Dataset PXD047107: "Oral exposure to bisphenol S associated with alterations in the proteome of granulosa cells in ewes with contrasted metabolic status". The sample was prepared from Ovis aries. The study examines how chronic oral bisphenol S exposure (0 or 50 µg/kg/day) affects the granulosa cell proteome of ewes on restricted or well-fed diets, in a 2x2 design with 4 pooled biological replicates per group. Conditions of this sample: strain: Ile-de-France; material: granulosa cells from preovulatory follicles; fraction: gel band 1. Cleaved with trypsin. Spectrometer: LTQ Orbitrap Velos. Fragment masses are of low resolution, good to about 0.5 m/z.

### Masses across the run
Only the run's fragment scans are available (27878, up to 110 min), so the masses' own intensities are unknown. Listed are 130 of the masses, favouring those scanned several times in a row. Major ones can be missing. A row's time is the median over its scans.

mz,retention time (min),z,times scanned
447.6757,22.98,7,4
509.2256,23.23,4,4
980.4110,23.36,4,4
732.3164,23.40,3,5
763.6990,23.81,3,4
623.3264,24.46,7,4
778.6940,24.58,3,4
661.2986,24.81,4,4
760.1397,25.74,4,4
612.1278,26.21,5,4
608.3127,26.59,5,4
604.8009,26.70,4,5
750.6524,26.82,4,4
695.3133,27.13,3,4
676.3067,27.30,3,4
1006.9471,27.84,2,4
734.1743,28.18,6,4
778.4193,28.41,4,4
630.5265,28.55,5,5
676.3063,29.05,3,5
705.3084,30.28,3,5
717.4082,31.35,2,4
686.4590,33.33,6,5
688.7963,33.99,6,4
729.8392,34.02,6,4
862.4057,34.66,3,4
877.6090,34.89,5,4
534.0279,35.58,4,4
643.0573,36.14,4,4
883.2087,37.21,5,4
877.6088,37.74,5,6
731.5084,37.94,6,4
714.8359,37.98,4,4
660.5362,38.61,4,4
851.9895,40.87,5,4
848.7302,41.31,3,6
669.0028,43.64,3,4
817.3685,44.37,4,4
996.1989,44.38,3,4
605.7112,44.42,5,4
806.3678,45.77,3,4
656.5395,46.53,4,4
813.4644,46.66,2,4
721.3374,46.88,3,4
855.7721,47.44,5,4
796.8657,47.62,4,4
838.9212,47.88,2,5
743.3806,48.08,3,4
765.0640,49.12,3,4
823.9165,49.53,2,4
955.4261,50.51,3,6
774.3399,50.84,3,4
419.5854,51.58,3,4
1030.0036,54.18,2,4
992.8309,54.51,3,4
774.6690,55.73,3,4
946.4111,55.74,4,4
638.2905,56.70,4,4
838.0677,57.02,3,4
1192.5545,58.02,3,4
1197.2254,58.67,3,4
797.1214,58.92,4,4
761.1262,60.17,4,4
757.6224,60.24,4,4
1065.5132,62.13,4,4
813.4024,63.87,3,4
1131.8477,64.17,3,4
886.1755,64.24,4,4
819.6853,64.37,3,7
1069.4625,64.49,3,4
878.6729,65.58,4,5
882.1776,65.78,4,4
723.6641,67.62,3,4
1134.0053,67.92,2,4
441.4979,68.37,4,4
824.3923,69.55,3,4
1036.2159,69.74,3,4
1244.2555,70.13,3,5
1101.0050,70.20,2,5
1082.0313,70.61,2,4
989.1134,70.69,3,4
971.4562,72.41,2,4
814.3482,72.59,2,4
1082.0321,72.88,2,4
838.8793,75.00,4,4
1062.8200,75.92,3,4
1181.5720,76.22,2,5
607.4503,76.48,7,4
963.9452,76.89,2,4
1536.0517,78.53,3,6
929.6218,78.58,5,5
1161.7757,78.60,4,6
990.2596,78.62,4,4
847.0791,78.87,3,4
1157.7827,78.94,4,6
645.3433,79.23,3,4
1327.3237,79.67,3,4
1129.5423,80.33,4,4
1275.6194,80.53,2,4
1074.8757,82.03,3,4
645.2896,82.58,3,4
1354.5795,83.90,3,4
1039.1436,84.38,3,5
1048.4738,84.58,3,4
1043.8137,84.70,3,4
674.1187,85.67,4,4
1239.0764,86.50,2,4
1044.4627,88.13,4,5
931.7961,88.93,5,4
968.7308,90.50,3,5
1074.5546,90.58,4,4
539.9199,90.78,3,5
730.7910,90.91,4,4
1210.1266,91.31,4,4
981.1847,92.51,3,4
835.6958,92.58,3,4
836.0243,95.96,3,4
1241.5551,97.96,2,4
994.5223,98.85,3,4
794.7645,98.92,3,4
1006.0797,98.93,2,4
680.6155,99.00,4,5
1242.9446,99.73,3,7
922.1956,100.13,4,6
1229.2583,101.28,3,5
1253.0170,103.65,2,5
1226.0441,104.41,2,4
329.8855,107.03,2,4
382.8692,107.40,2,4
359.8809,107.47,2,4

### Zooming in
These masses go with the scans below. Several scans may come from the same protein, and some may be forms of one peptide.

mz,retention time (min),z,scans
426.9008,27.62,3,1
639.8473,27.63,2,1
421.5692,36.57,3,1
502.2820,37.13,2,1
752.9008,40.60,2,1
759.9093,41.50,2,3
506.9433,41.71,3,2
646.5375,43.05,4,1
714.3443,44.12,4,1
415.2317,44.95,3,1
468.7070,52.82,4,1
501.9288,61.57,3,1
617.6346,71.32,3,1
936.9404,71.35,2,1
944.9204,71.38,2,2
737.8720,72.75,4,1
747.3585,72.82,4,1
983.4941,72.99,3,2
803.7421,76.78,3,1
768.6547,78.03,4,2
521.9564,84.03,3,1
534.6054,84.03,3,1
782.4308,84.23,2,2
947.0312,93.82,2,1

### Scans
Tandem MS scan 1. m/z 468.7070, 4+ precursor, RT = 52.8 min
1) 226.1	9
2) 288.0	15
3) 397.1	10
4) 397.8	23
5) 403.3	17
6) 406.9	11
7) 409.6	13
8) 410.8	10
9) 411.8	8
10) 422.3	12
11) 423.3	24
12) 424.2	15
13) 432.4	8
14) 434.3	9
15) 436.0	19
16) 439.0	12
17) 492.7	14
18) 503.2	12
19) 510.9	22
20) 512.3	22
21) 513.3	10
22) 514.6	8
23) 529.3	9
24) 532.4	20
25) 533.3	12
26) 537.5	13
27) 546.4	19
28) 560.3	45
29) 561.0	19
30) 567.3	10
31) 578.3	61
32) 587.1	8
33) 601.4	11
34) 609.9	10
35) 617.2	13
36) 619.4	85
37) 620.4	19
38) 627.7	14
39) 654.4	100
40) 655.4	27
Peaks accounted for: no assignments
Top hit: none found

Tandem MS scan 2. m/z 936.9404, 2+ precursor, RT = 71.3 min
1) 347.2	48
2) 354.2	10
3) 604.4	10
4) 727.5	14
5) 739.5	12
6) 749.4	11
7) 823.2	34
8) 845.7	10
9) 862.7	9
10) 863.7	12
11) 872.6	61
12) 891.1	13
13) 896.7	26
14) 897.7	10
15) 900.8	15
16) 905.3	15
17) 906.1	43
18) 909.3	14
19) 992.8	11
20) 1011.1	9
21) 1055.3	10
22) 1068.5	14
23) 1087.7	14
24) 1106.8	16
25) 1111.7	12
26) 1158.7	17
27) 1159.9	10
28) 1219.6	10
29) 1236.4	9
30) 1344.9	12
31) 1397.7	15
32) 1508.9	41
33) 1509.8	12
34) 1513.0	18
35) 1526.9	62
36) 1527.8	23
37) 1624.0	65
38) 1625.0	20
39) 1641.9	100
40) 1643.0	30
Peaks accounted for: no assignments
Top hit: unknown

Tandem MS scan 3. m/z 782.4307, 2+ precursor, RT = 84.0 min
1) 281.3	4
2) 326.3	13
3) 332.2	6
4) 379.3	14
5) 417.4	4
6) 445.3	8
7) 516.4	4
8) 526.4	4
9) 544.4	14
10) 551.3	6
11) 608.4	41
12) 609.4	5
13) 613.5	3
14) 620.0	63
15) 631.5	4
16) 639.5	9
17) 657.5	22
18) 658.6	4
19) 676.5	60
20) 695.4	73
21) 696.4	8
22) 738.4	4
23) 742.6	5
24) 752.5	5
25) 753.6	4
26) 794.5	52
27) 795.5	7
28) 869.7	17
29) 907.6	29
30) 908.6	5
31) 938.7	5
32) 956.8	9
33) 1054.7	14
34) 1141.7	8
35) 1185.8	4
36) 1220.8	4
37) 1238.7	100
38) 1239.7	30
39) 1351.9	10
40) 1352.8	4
Peaks accounted for:
326.3 → b3
379.3 → y3
445.3 → y9-H2O²⁺
551.3 → y5
608.4 → y6
609.4 → y6 13C
620.0 → y12²⁺
639.5 → b6-H2O
657.5 → b6
658.6 → b6 13C
676.5 → y13²⁺
695.4 → y7
696.4 → y7 13C
742.6 → a7
752.5 → b7-H2O
794.5 → y8
795.5 → y8 13C
869.7 → b8
907.6 → y9
908.6 → y9 13C
938.7 → b9-H2O
956.8 → b9
1054.7 → y10
1141.7 → y11
1185.8 → b12
1220.8 → y12-H2O
1238.7 → y12
1239.7 → y12 13C
1351.9 → y13
1352.8 → y13 13C
Top hit: VILPSFLVSGGDGFR (prob. 99%)
Source protein: 5'-nucleotidase ecto (NT5E, A0AC11AXC4)

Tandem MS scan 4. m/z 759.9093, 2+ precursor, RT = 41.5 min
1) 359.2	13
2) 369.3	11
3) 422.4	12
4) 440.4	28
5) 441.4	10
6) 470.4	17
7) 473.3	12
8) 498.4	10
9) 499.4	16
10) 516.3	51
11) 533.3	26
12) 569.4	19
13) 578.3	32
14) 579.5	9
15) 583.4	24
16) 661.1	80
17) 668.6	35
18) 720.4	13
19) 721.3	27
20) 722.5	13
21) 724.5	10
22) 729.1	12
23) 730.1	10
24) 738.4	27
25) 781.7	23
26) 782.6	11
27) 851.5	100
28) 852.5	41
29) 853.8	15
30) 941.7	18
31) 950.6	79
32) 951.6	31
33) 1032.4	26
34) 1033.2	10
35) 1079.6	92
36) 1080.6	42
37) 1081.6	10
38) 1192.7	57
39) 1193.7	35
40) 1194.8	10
Peaks accounted for:
422.4 → b4-H2O
440.4 → b4
441.4 → b4 13C
569.4 → b5
578.3 → y4
579.5 → y4 13C
661.1 → y10²⁺
668.6 → b6
720.4 → y5-H2O
721.3 → y5-NH3
722.5 → y5-NH3 13C
738.4 → y5
781.7 → b7
782.6 → b7 13C
851.5 → y6
852.5 → y6 13C
941.7 → b8
950.6 → y7
951.6 → y7 13C
1079.6 → y8
1080.6 → y8 13C
1192.7 → y9
1193.7 → y9 13C
Top hit: VVKLEVLC(cam)TQC(pam)R (prob. 70%) or another sequence or form (prob. 30%)
Source protein: 5'-nucleotidase ecto (NT5E, A0AC11AXC4), if the peptide is right

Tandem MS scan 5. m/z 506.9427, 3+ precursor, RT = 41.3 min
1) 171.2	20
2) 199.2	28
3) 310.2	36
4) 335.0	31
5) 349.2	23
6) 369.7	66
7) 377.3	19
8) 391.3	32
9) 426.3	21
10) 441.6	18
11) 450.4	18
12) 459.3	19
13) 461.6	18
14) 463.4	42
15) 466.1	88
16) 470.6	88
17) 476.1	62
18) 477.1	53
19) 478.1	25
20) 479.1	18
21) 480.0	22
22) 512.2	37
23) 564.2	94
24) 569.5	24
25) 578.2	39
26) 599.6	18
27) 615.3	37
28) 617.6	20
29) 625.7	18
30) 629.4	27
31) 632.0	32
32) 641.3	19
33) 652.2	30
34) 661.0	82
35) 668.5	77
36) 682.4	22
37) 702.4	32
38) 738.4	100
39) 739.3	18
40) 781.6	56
Peaks accounted for:
171.2 → a2
199.2 → b2
335.0 → b6²⁺
369.7 → y5²⁺
391.3 → b7²⁺
426.3 → y6²⁺
463.4 → y3
476.1 → y7²⁺
564.2 → y4
569.5 → b5
661.0 → y10²⁺
668.5 → b6
738.4 → y5
739.3 → y5 13C
781.6 → b7
Top hit: VVKLEVLC(pam)TQC(cam)R (prob. 90%)
Source protein: 5'-nucleotidase ecto (NT5E, A0AC11AXC4)

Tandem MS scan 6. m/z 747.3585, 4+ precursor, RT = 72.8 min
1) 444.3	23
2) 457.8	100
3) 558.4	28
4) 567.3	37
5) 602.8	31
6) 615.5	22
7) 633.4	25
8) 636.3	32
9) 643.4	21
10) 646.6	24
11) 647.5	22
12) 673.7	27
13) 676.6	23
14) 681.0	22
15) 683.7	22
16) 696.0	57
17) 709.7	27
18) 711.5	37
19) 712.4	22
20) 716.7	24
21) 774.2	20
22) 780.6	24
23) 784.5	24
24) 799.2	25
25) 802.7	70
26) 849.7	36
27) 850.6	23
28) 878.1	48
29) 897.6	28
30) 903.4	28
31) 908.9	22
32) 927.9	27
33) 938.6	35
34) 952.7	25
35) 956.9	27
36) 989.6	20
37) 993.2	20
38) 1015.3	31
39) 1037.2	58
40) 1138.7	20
Peaks accounted for: no assignments
Top hit: unknown

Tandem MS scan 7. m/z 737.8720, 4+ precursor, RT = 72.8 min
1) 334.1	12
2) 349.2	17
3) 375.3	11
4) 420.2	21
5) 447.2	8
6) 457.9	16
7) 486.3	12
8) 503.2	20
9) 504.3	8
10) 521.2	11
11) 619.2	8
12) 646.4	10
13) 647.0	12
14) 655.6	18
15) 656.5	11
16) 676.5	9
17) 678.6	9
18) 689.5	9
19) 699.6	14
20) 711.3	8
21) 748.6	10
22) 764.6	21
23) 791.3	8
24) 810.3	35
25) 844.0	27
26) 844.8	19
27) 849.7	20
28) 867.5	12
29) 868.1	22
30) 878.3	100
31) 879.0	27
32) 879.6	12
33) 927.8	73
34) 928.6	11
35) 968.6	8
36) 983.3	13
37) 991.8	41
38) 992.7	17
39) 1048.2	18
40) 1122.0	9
Peaks accounted for:
349.2 → b3
420.2 → b4
457.9 → y8²⁺
503.2 → b5-H2O
504.3 → b5-H2O 13C
521.2 → b5
711.3 → b14²⁺
764.6 → y13²⁺
791.3 → y21³⁺
810.3 → y22³⁺
844.0 → y23³⁺
849.7 → y15²⁺
878.3 → y16²⁺
879.0 → b17²⁺
927.8 → y17²⁺
991.8 → y18²⁺
1048.2 → y19²⁺
1122.0 → y20²⁺
Top hit: YGQATGEFLQVGGIHVVYDISRNPGDR (prob. 99%)
Source protein: 5'-nucleotidase ecto (NT5E, A0AC11AXC4)

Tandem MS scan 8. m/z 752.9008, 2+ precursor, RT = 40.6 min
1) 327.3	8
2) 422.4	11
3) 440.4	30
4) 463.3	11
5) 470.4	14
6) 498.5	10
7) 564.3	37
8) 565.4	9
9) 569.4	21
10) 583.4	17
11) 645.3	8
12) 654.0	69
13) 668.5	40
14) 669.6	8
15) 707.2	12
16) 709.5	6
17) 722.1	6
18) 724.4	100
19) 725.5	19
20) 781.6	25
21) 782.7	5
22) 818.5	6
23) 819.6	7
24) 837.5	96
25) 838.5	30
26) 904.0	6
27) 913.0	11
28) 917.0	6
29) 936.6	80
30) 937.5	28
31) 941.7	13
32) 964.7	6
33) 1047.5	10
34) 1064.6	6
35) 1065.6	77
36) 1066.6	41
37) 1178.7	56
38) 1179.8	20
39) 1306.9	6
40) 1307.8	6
Against scan 5, this peptide measures about 14.02 Da lighter. The peaks in common include scan 5's b5, b6, b7, y3 and y4. Moved by the same mass, divided by the ion's charge: scan 5's y5 to 724.4, y10²⁺ to 654.0.
Peaks accounted for:
327.3 → b3
422.4 → b4-H2O
440.4 → b4
463.3 → y3
564.3 → y4
565.4 → y4 13C
569.4 → b5
654.0 → y10²⁺
668.5 → b6
669.6 → b6 13C
724.4 → y5
725.5 → y5 13C
781.6 → b7
782.7 → b7 13C
819.6 → y6-H2O
837.5 → y6
838.5 → y6 13C
936.6 → y7
937.5 → y7 13C
941.7 → b8
1047.5 → y8-H2O
1065.6 → y8
1066.6 → y8 13C
1178.7 → y9
1179.8 → y9 13C
1306.9 → y10
Top hit: VVKLEVLC(cam)TQC(cam)R (prob. 99%)
Source protein: 5'-nucleotidase ecto (NT5E, A0AC11AXC4)

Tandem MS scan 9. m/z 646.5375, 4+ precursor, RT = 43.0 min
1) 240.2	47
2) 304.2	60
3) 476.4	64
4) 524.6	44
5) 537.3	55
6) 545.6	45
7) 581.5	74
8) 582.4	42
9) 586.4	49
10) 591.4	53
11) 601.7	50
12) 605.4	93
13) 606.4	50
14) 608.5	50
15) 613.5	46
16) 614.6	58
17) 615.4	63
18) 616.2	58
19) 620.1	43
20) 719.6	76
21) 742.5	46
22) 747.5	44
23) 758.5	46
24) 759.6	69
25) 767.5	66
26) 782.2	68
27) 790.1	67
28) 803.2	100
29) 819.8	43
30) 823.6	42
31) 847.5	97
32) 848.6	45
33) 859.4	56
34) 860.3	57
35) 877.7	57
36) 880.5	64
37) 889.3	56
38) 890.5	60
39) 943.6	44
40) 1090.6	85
Peaks accounted for: no assignments
Top hit: not identified

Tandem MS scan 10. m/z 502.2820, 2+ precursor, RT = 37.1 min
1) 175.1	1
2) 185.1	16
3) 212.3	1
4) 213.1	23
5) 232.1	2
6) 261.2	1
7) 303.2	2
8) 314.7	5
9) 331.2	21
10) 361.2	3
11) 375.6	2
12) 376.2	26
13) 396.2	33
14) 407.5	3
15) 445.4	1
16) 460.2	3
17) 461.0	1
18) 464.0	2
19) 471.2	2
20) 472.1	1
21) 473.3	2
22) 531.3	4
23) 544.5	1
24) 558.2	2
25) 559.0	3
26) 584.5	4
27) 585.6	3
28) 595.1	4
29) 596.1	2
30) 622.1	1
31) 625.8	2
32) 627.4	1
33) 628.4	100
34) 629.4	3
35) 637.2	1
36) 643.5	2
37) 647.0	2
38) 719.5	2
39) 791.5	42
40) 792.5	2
Peaks accounted for:
185.1 → a2
213.1 → b2
314.7 → y6²⁺
361.2 → y3
376.2 → b3
396.2 → y7²⁺
460.2 → y4
473.3 → b4
531.3 → y5
628.4 → y6
629.4 → y6 13C
643.5 → b6
791.5 → y7
792.5 → y7 13C
Top hit: VLYPAVEGR (prob. 99%)
Source protein: 5'-nucleotidase ecto (NT5E, A0AC11AXC4)

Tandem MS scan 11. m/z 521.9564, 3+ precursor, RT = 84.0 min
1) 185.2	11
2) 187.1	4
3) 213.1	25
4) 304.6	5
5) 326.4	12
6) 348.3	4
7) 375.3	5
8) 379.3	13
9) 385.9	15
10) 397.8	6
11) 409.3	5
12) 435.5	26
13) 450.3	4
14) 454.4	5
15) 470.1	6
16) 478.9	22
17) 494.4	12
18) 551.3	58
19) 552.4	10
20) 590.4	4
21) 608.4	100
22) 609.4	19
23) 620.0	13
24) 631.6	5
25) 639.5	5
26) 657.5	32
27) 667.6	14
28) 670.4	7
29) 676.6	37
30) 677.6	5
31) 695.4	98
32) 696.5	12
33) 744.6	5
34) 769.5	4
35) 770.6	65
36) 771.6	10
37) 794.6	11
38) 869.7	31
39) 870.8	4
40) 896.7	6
The same neutral mass as scan 3, in a different charge state and at about the same time. Recurring here: scan 3's b6, b8, y3, y5, y6, y8, y12²⁺ and y13²⁺.
Peaks accounted for:
185.2 → a2
213.1 → b2
326.4 → b3
348.3 → y7²⁺
379.3 → y3
385.9 → b7²⁺
397.8 → y8²⁺
435.5 → b8²⁺
454.4 → y9²⁺
470.1 → b9-H2O²⁺
478.9 → b9²⁺
494.4 → y4
551.3 → y5
552.4 → y5 13C
590.4 → y6-H2O
608.4 → y6
609.4 → y6 13C
620.0 → y12²⁺
639.5 → b6-H2O
657.5 → b6
667.6 → y13-H2O²⁺
676.6 → y13²⁺
695.4 → y7 or b14²⁺
770.6 → b7
771.6 → b7 13C
794.6 → y8
869.7 → b8
870.8 → b8 13C
Top hit: VILPSFLVSGGDGFR (prob. 99%)
Source protein: 5'-nucleotidase ecto (NT5E, A0AC11AXC4)

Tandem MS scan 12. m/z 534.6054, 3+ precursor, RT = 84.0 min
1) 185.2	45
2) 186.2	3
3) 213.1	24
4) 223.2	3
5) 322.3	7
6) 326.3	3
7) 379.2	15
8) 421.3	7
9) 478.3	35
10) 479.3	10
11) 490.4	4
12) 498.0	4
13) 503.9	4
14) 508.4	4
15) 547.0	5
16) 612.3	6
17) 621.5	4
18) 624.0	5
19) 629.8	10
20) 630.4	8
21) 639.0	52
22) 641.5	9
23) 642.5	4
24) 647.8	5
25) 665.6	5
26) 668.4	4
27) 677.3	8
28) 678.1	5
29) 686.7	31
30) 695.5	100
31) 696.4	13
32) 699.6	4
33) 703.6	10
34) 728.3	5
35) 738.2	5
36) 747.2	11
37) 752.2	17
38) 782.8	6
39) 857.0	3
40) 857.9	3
Peaks accounted for:
185.2 → a2
213.1 → b2
322.3 → y2
326.3 → b3
379.2 → y3
547.0 → y10²⁺
612.3 → b12²⁺
629.8 → y12-H2O²⁺
639.0 → y12²⁺
695.5 → y13²⁺
752.2 → y14²⁺
Top hit: VILPSFLVSGGDGFR with a calcium ion in place of two protons (+37.947 Da) (unlocalised) (prob. 40%) or another sequence or form (prob. 60%)
Source protein: 5'-nucleotidase ecto (NT5E, A0AC11AXC4), if the peptide is right

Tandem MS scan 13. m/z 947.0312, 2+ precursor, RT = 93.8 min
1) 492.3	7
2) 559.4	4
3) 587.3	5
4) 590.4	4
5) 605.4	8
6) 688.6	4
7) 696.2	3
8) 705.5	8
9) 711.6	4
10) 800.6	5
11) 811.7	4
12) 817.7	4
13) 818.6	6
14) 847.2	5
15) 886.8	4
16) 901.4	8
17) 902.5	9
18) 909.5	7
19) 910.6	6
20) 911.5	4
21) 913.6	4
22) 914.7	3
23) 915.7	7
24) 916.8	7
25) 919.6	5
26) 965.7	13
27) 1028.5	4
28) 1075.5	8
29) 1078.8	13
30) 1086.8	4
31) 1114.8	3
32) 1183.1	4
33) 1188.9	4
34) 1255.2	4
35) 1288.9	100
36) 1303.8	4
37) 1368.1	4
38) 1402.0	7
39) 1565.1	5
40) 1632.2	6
Peaks accounted for:
492.3 → b4
590.4 → y5
605.4 → b5
705.5 → y6
800.6 → y7-H2O
818.6 → y7
847.2 → y14²⁺
965.7 → y8
1078.8 → y9
1188.9 → b10
1288.9 → y11
1303.8 → b11
1402.0 → y12
1565.1 → y13
1632.2 → b14
Top hit: TVQYLPILFIDQLSSR (prob. 99%)
Source protein: CLPTM1 like (CLPTM1L, A0AC11BHM5)

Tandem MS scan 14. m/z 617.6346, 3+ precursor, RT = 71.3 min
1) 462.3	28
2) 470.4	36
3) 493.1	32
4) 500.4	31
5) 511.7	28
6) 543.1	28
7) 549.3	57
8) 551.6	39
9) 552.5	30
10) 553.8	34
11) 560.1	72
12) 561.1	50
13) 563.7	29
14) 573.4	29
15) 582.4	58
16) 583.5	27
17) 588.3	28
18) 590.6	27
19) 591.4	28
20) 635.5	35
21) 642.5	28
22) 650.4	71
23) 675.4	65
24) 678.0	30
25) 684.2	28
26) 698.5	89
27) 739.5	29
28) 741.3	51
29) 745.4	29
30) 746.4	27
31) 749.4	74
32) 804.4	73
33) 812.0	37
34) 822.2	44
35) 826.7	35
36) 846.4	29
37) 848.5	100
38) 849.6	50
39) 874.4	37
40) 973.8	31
Peaks accounted for:
462.3 → y4
543.1 → b10-H2O²⁺
549.3 → y5
553.8 → y10²⁺
582.4 → b6
583.5 → b6 13C
635.5 → y11²⁺
650.4 → y6
745.4 → b7
749.4 → y7
812.0 → y15²⁺
Top hit: EVPAGQYPFIVTSDDGR (prob. 90%)
Source protein: 5'-nucleotidase ecto (NT5E, A0AC11AXC4)

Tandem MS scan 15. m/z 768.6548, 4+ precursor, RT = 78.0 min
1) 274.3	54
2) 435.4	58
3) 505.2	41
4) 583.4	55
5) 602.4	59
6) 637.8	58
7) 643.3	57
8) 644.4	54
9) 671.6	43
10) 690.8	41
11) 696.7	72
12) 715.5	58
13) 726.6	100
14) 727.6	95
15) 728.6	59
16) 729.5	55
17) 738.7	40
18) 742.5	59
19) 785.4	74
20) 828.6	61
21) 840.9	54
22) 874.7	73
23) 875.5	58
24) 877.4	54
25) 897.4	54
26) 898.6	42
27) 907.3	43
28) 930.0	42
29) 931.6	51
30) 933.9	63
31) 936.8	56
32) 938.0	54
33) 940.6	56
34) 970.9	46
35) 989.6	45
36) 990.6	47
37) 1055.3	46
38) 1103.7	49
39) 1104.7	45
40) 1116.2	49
Peaks accounted for: no assignments
Top hit: unidentified

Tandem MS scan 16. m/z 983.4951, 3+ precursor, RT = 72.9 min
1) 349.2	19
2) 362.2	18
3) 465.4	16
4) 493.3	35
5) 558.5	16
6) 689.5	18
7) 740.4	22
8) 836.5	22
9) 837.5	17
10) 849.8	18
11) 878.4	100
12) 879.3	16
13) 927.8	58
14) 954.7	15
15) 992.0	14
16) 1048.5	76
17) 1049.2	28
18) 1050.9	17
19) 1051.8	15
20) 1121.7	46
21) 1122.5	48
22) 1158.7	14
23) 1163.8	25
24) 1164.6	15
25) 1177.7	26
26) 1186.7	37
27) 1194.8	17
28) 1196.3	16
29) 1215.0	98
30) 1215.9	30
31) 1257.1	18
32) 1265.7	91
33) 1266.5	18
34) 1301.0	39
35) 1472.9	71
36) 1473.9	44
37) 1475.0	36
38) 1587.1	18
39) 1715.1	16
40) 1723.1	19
The same neutral mass as scan 7, at another charge and at about the same time. Shared peaks include scan 7's b3, y15²⁺, y16²⁺, y17²⁺, y18²⁺, y19²⁺ and y20²⁺.
Peaks accounted for:
349.2 → b3
558.5 → y5
849.8 → y15²⁺
878.4 → y16²⁺
927.8 → y17²⁺
992.0 → y18²⁺
1048.5 → y19²⁺
1121.7 → y20²⁺
1194.8 → b11
1196.3 → b22²⁺
1215.0 → y22²⁺
1301.0 → y24²⁺
Top hit: YGQATGEFLQVGGIHVVYDISRNPGDR (prob. 90%)
Source protein: 5'-nucleotidase ecto (NT5E, A0AC11AXC4)

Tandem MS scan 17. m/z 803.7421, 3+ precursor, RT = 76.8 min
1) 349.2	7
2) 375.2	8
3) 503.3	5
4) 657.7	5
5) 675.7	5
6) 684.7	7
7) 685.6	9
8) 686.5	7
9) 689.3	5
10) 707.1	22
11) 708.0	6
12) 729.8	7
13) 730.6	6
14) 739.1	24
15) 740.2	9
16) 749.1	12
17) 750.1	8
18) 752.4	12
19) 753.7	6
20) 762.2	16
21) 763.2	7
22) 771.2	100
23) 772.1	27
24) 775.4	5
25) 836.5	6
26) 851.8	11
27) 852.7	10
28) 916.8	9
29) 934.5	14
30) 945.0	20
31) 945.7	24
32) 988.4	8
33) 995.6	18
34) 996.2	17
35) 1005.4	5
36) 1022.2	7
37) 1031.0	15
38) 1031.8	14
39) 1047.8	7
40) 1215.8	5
Relative to scan 7, this peptide measures about 539.25 Da lighter. Shared peaks include that scan's b3. Shifted by that mass, divided by the ion's charge: that scan's y17²⁺ to 657.7 (y12²⁺ here), y20²⁺ to 851.8 (y15²⁺ here).
Peaks accounted for:
349.2 → b3
375.2 → y3
503.3 → b5-H2O
657.7 → y12²⁺
689.3 → b7-H2O
707.1 → b7
708.0 → b7 13C
752.4 → y6
771.2 → b15-H2O²⁺
851.8 → y15²⁺
916.8 → y16²⁺
945.0 → y17²⁺
988.4 → y8
995.6 → y18²⁺
1022.2 → y19-H2O²⁺
1031.0 → y19²⁺
1215.8 → y11
Top hit: YGQATGEFLQVGGIHVVYDISR (prob. 99%)
Source protein: 5'-nucleotidase ecto (NT5E, A0AC11AXC4)

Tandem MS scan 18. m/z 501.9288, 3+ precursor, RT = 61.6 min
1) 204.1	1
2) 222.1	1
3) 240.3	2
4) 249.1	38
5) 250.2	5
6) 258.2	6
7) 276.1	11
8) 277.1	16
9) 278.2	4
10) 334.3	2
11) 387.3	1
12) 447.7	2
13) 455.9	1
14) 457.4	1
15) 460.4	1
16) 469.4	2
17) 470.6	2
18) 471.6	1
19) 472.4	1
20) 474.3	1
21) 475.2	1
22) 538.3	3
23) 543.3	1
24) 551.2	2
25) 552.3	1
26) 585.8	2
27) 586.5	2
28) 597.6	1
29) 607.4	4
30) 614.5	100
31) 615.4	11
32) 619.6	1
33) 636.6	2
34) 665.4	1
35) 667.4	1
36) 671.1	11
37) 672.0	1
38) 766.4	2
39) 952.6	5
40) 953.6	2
Peaks accounted for:
249.1 → a2
258.2 → y2-H2O
276.1 → y2
277.1 → b2
469.4 → a4
538.3 → y4
585.8 → y9²⁺
614.5 → y10²⁺
671.1 → y11²⁺
766.4 → y6
Top hit: YLGYLKVEFDEK (prob. 99%)
Source protein: 5'-nucleotidase ecto (NT5E, A0AC11AXC4)

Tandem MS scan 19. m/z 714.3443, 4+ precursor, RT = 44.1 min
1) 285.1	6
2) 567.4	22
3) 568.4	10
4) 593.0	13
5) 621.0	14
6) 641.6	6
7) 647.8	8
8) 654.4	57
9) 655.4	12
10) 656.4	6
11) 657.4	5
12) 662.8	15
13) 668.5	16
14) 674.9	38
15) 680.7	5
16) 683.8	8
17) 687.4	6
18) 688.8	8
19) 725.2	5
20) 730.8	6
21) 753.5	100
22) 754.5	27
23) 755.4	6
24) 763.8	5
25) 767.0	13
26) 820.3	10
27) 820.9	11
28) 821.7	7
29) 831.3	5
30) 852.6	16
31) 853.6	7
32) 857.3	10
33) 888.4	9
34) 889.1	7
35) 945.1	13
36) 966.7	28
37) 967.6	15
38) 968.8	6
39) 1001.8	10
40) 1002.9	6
Peaks accounted for:
567.4 → y5
568.4 → y5 13C
593.0 → b15³⁺
654.4 → y6
655.4 → y6 13C
668.5 → b17³⁺
753.5 → y7
754.5 → y7 13C
767.0 → b13²⁺
852.6 → y8
853.6 → y8 13C
888.4 → b15²⁺
945.1 → b16²⁺
966.7 → y9
967.6 → y9 13C
1001.8 → b17²⁺
Top hit: M(ox)IKDEM(ox)IKHDSGDQDINVVSGYISK (prob. 90%)
Source protein: 5'-nucleotidase ecto (NT5E, A0AC11AXC4)

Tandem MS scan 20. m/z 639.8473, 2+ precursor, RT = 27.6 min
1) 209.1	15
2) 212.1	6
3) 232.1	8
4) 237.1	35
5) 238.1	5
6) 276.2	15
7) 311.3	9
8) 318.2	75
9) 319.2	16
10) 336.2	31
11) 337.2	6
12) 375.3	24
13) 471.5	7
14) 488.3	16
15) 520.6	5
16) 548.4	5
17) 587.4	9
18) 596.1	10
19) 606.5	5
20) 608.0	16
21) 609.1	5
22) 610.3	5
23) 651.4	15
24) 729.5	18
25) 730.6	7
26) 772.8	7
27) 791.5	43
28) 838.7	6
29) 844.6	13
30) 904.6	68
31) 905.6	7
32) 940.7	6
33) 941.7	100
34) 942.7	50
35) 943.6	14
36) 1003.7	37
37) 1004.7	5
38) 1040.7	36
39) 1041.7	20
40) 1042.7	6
Compared with scan 10, the neutral mass is about 275.13 Da heavier. Shared peaks include that scan's y7. Moved by the same mass: that scan's b2 to 488.3 (b4 here), b3 to 651.4 (b5 here).
Peaks accounted for:
232.1 → y2
276.2 → b2
375.3 → b3
471.5 → b4-NH3
488.3 → b4
610.3 → y6-H2O
651.4 → b5
791.5 → y7
904.6 → y8
905.6 → y8 13C
1003.7 → y9
1004.7 → y9 13C
Top hit: M(ox)KVLYPAVEGR (prob. 99%)
Source protein: 5'-nucleotidase ecto (NT5E, A0AC11AXC4)

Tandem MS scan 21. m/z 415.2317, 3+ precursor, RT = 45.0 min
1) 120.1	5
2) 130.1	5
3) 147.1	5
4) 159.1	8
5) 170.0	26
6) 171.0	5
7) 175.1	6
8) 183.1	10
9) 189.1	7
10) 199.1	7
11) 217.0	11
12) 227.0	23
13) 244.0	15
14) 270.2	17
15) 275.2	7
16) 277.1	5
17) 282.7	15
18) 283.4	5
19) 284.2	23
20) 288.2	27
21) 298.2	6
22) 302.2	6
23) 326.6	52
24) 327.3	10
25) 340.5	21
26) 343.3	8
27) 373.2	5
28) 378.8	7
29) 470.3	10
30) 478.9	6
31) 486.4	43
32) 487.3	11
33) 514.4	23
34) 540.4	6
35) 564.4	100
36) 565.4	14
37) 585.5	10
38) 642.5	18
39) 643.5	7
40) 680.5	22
Peaks accounted for:
120.1 → Imm-F
175.1 → y1
189.1 → a2
199.1 → b2-H2O
217.0 → b2
270.2 → y2-H2O
275.2 → b5-H2O²⁺
282.7 → y4²⁺
284.2 → b5²⁺
288.2 → y2
373.2 → b3
378.8 → y6-H2O²⁺
470.3 → b4
478.9 → b8²⁺
514.4 → y8²⁺
564.4 → y4
565.4 → y4 13C
680.5 → b6
Top hit: SERPPIFEIR (prob. 99%)
Source protein: LDL receptor related protein 1 (LRP1, A0AC11ASB9)

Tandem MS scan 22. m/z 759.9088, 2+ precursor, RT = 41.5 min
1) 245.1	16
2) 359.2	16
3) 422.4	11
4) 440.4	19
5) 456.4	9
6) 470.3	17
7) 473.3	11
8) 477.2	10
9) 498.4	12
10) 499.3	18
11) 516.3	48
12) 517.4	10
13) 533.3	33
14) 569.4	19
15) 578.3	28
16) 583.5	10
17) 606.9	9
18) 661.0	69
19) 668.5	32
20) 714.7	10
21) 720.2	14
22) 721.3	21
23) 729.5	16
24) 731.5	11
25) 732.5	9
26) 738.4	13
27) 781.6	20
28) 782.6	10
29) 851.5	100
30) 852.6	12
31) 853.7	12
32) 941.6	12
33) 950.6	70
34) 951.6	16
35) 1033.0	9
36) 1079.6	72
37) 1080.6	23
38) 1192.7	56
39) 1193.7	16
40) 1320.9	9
The same neutral mass as scan 5, in a different charge state and at about the same time. A modification may sit on another residue here, which would move the fragments between the two sites. The peaks in common include scan 5's b5, b6, b7, y5 and y10²⁺.
Peaks accounted for:
422.4 → b4-H2O
440.4 → b4
477.2 → y3
569.4 → b5
578.3 → y4
661.0 → y10²⁺
668.5 → b6
721.3 → y5-NH3
738.4 → y5
781.6 → b7
782.6 → b7 13C
851.5 → y6
852.6 → y6 13C
941.6 → b8
950.6 → y7
951.6 → y7 13C
1079.6 → y8
1080.6 → y8 13C
1192.7 → y9
1193.7 → y9 13C
1320.9 → y10
Top hit: VVKLEVLC(cam)TQC(pam)R (prob. 70%) or another sequence or form (prob. 30%)
Source protein: 5'-nucleotidase ecto (NT5E, A0AC11AXC4), if the peptide is right

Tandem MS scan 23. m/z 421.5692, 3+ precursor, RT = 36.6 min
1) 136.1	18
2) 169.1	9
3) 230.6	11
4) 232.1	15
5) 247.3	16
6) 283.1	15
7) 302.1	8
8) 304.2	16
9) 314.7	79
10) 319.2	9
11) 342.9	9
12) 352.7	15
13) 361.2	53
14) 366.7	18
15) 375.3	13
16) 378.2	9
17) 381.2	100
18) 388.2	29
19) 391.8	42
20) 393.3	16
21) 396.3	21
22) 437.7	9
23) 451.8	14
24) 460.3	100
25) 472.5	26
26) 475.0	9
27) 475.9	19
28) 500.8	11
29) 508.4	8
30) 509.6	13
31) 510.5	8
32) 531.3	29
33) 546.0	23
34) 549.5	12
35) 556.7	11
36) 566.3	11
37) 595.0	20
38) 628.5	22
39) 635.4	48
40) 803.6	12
Relative to scan 10, the neutral mass is about 259.14 Da heavier. Shared peaks include scan 10's y3, y4, y5, y6, y6²⁺ and y7²⁺. Moved by the same mass: scan 10's b3 to 635.4 (b5 here).
Peaks accounted for:
136.1 → Imm-Y
232.1 → y2
314.7 → y6²⁺
361.2 → y3
366.7 → b6²⁺
378.2 → y10³⁺
393.3 → b7-H2O²⁺
396.3 → y7²⁺
451.8 → b8²⁺
460.3 → y4
531.3 → y5
566.3 → y10²⁺
628.5 → y6
635.4 → b5
803.6 → b7
Top hit: MKVLYPAVEGR (prob. 99%)
Source protein: 5'-nucleotidase ecto (NT5E, A0AC11AXC4)

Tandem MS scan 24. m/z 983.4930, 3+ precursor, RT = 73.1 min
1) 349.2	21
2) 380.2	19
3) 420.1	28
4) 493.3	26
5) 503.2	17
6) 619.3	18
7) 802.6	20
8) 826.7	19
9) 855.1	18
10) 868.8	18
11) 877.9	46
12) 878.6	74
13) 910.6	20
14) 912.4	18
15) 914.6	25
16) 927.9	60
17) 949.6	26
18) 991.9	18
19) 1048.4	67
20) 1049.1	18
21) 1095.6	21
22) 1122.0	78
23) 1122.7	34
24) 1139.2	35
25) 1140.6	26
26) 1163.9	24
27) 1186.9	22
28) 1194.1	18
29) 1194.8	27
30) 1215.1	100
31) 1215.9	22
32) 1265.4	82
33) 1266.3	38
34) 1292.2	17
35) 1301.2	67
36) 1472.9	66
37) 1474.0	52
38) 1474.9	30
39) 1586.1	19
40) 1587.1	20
Same neutral mass as scan 7, in a different charge state and at about the same time. The peaks in common include scan 7's b3, b4, y16²⁺, y17²⁺, y18²⁺, y19²⁺ and y20²⁺.
Peaks accounted for:
349.2 → b3
420.1 → b4
493.3 → a5
503.2 → b5-H2O
877.9 → y16²⁺
910.6 → y25³⁺
914.6 → y8
927.9 → y17²⁺
991.9 → y18²⁺
1048.4 → y19²⁺
1095.6 → b10
1122.0 → y20²⁺
1215.1 → y22²⁺
1265.4 → y23²⁺
Top hit: YGQATGEFLQVGGIHVVYDISRNPGDR (prob. 90%)
Source protein: 5'-nucleotidase ecto (NT5E, A0AC11AXC4)

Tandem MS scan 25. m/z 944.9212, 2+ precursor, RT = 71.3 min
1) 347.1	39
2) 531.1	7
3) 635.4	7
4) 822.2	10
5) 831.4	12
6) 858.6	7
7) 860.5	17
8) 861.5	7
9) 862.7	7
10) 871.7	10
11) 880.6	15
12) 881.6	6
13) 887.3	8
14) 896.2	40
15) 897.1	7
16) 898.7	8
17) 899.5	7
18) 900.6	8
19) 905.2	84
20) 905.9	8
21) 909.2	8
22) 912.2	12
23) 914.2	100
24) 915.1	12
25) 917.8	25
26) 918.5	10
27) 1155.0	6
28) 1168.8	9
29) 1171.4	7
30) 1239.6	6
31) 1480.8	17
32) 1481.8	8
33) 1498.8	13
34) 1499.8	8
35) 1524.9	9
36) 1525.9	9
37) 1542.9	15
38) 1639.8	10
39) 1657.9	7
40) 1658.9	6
Peaks accounted for:
347.1 → y3
635.4 → y11²⁺
880.6 → b8
881.6 → b8 13C
1239.6 → b11
1524.9 → b14-H2O
1525.9 → y14
1542.9 → b14
1639.8 → b15-H2O
1657.9 → b15
1658.9 → b15 13C
Top hit: EVPAGQYPFIVTSDDGR plus a calcium ion in place of two protons (+37.947 Da), site not determined (prob. 90%)
Source protein: 5'-nucleotidase ecto (NT5E, A0AC11AXC4)

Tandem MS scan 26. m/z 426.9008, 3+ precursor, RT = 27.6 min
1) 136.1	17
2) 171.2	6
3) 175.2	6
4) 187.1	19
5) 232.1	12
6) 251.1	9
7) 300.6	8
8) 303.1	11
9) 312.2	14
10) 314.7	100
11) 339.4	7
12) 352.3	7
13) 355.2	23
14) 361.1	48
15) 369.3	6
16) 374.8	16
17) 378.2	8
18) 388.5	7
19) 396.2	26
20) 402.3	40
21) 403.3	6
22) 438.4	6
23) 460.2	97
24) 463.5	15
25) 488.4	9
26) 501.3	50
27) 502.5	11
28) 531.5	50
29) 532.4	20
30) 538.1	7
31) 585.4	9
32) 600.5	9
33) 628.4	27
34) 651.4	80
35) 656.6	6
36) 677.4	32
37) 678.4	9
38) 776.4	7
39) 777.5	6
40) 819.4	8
The same neutral mass as scan 20, in a different charge state and at about the same time. Recurring here: that scan's b4, b5 and y2.
Peaks accounted for:
136.1 → Imm-Y
175.2 → y1
232.1 → y2
314.7 → y6²⁺
361.1 → y3
374.8 → b6²⁺
378.2 → y10³⁺
396.2 → y7²⁺
460.2 → y4
488.4 → b4
531.5 → y5
532.4 → y5 13C
628.4 → y6
651.4 → b5
819.4 → b7
Top hit: M(ox)KVLYPAVEGR (prob. 99%)
Source protein: 5'-nucleotidase ecto (NT5E, A0AC11AXC4)

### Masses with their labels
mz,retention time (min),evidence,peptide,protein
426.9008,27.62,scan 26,M(ox)KVLYPAVEGR,NT5E
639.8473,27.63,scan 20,M(ox)KVLYPAVEGR,NT5E
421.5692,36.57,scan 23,MKVLYPAVEGR,NT5E
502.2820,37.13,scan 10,VLYPAVEGR,NT5E
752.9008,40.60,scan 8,VVKLEVLC(cam)TQC(cam)R,NT5E
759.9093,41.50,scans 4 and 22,VVKLEVLC(cam)TQC(pam)R (uncertain),"NT5E, if the peptide is right"
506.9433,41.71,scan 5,VVKLEVLC(pam)TQC(cam)R,NT5E
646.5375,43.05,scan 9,unknown,-
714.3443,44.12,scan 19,M(ox)IKDEM(ox)IKHDSGDQDINVVSGYISK,NT5E
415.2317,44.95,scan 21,SERPPIFEIR,LRP1
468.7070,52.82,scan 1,unknown,-
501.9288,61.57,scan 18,YLGYLKVEFDEK,NT5E
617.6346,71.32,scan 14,EVPAGQYPFIVTSDDGR,NT5E
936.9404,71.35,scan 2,unknown,-
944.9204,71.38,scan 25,"EVPAGQYPFIVTSDDGR, carrying a calcium ion in place of two protons (+37.947 Da) at an undetermined site",NT5E
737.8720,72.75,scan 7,YGQATGEFLQVGGIHVVYDISRNPGDR,NT5E
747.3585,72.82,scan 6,unknown,-
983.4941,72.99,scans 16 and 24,YGQATGEFLQVGGIHVVYDISRNPGDR,NT5E
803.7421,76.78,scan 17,YGQATGEFLQVGGIHVVYDISR,NT5E
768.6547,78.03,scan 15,unknown,-
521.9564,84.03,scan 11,VILPSFLVSGGDGFR,NT5E
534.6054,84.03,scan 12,VILPSFLVSGGDGFR with a calcium ion in place of two protons (+37.947 Da) (unlocalised) (only a guess),"NT5E, if the peptide is right"
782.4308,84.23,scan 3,VILPSFLVSGGDGFR,NT5E
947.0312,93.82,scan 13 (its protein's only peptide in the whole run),TVQYLPILFIDQLSSR,CLPTM1L (rests on one peptide)

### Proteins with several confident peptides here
- Scans 3, 5, 7, 8, 10, 11, 14, 16, 17, 18, 19, 20, 23, 24, 25 and 26: 9 peptides of 5'-nucleotidase ecto (NT5E, A0AC11AXC4). These scans cover residues 257-273, 286-297, 442-480 and 495-545 of its 574 residues. Scans 4, 12 and 22 may belong here too.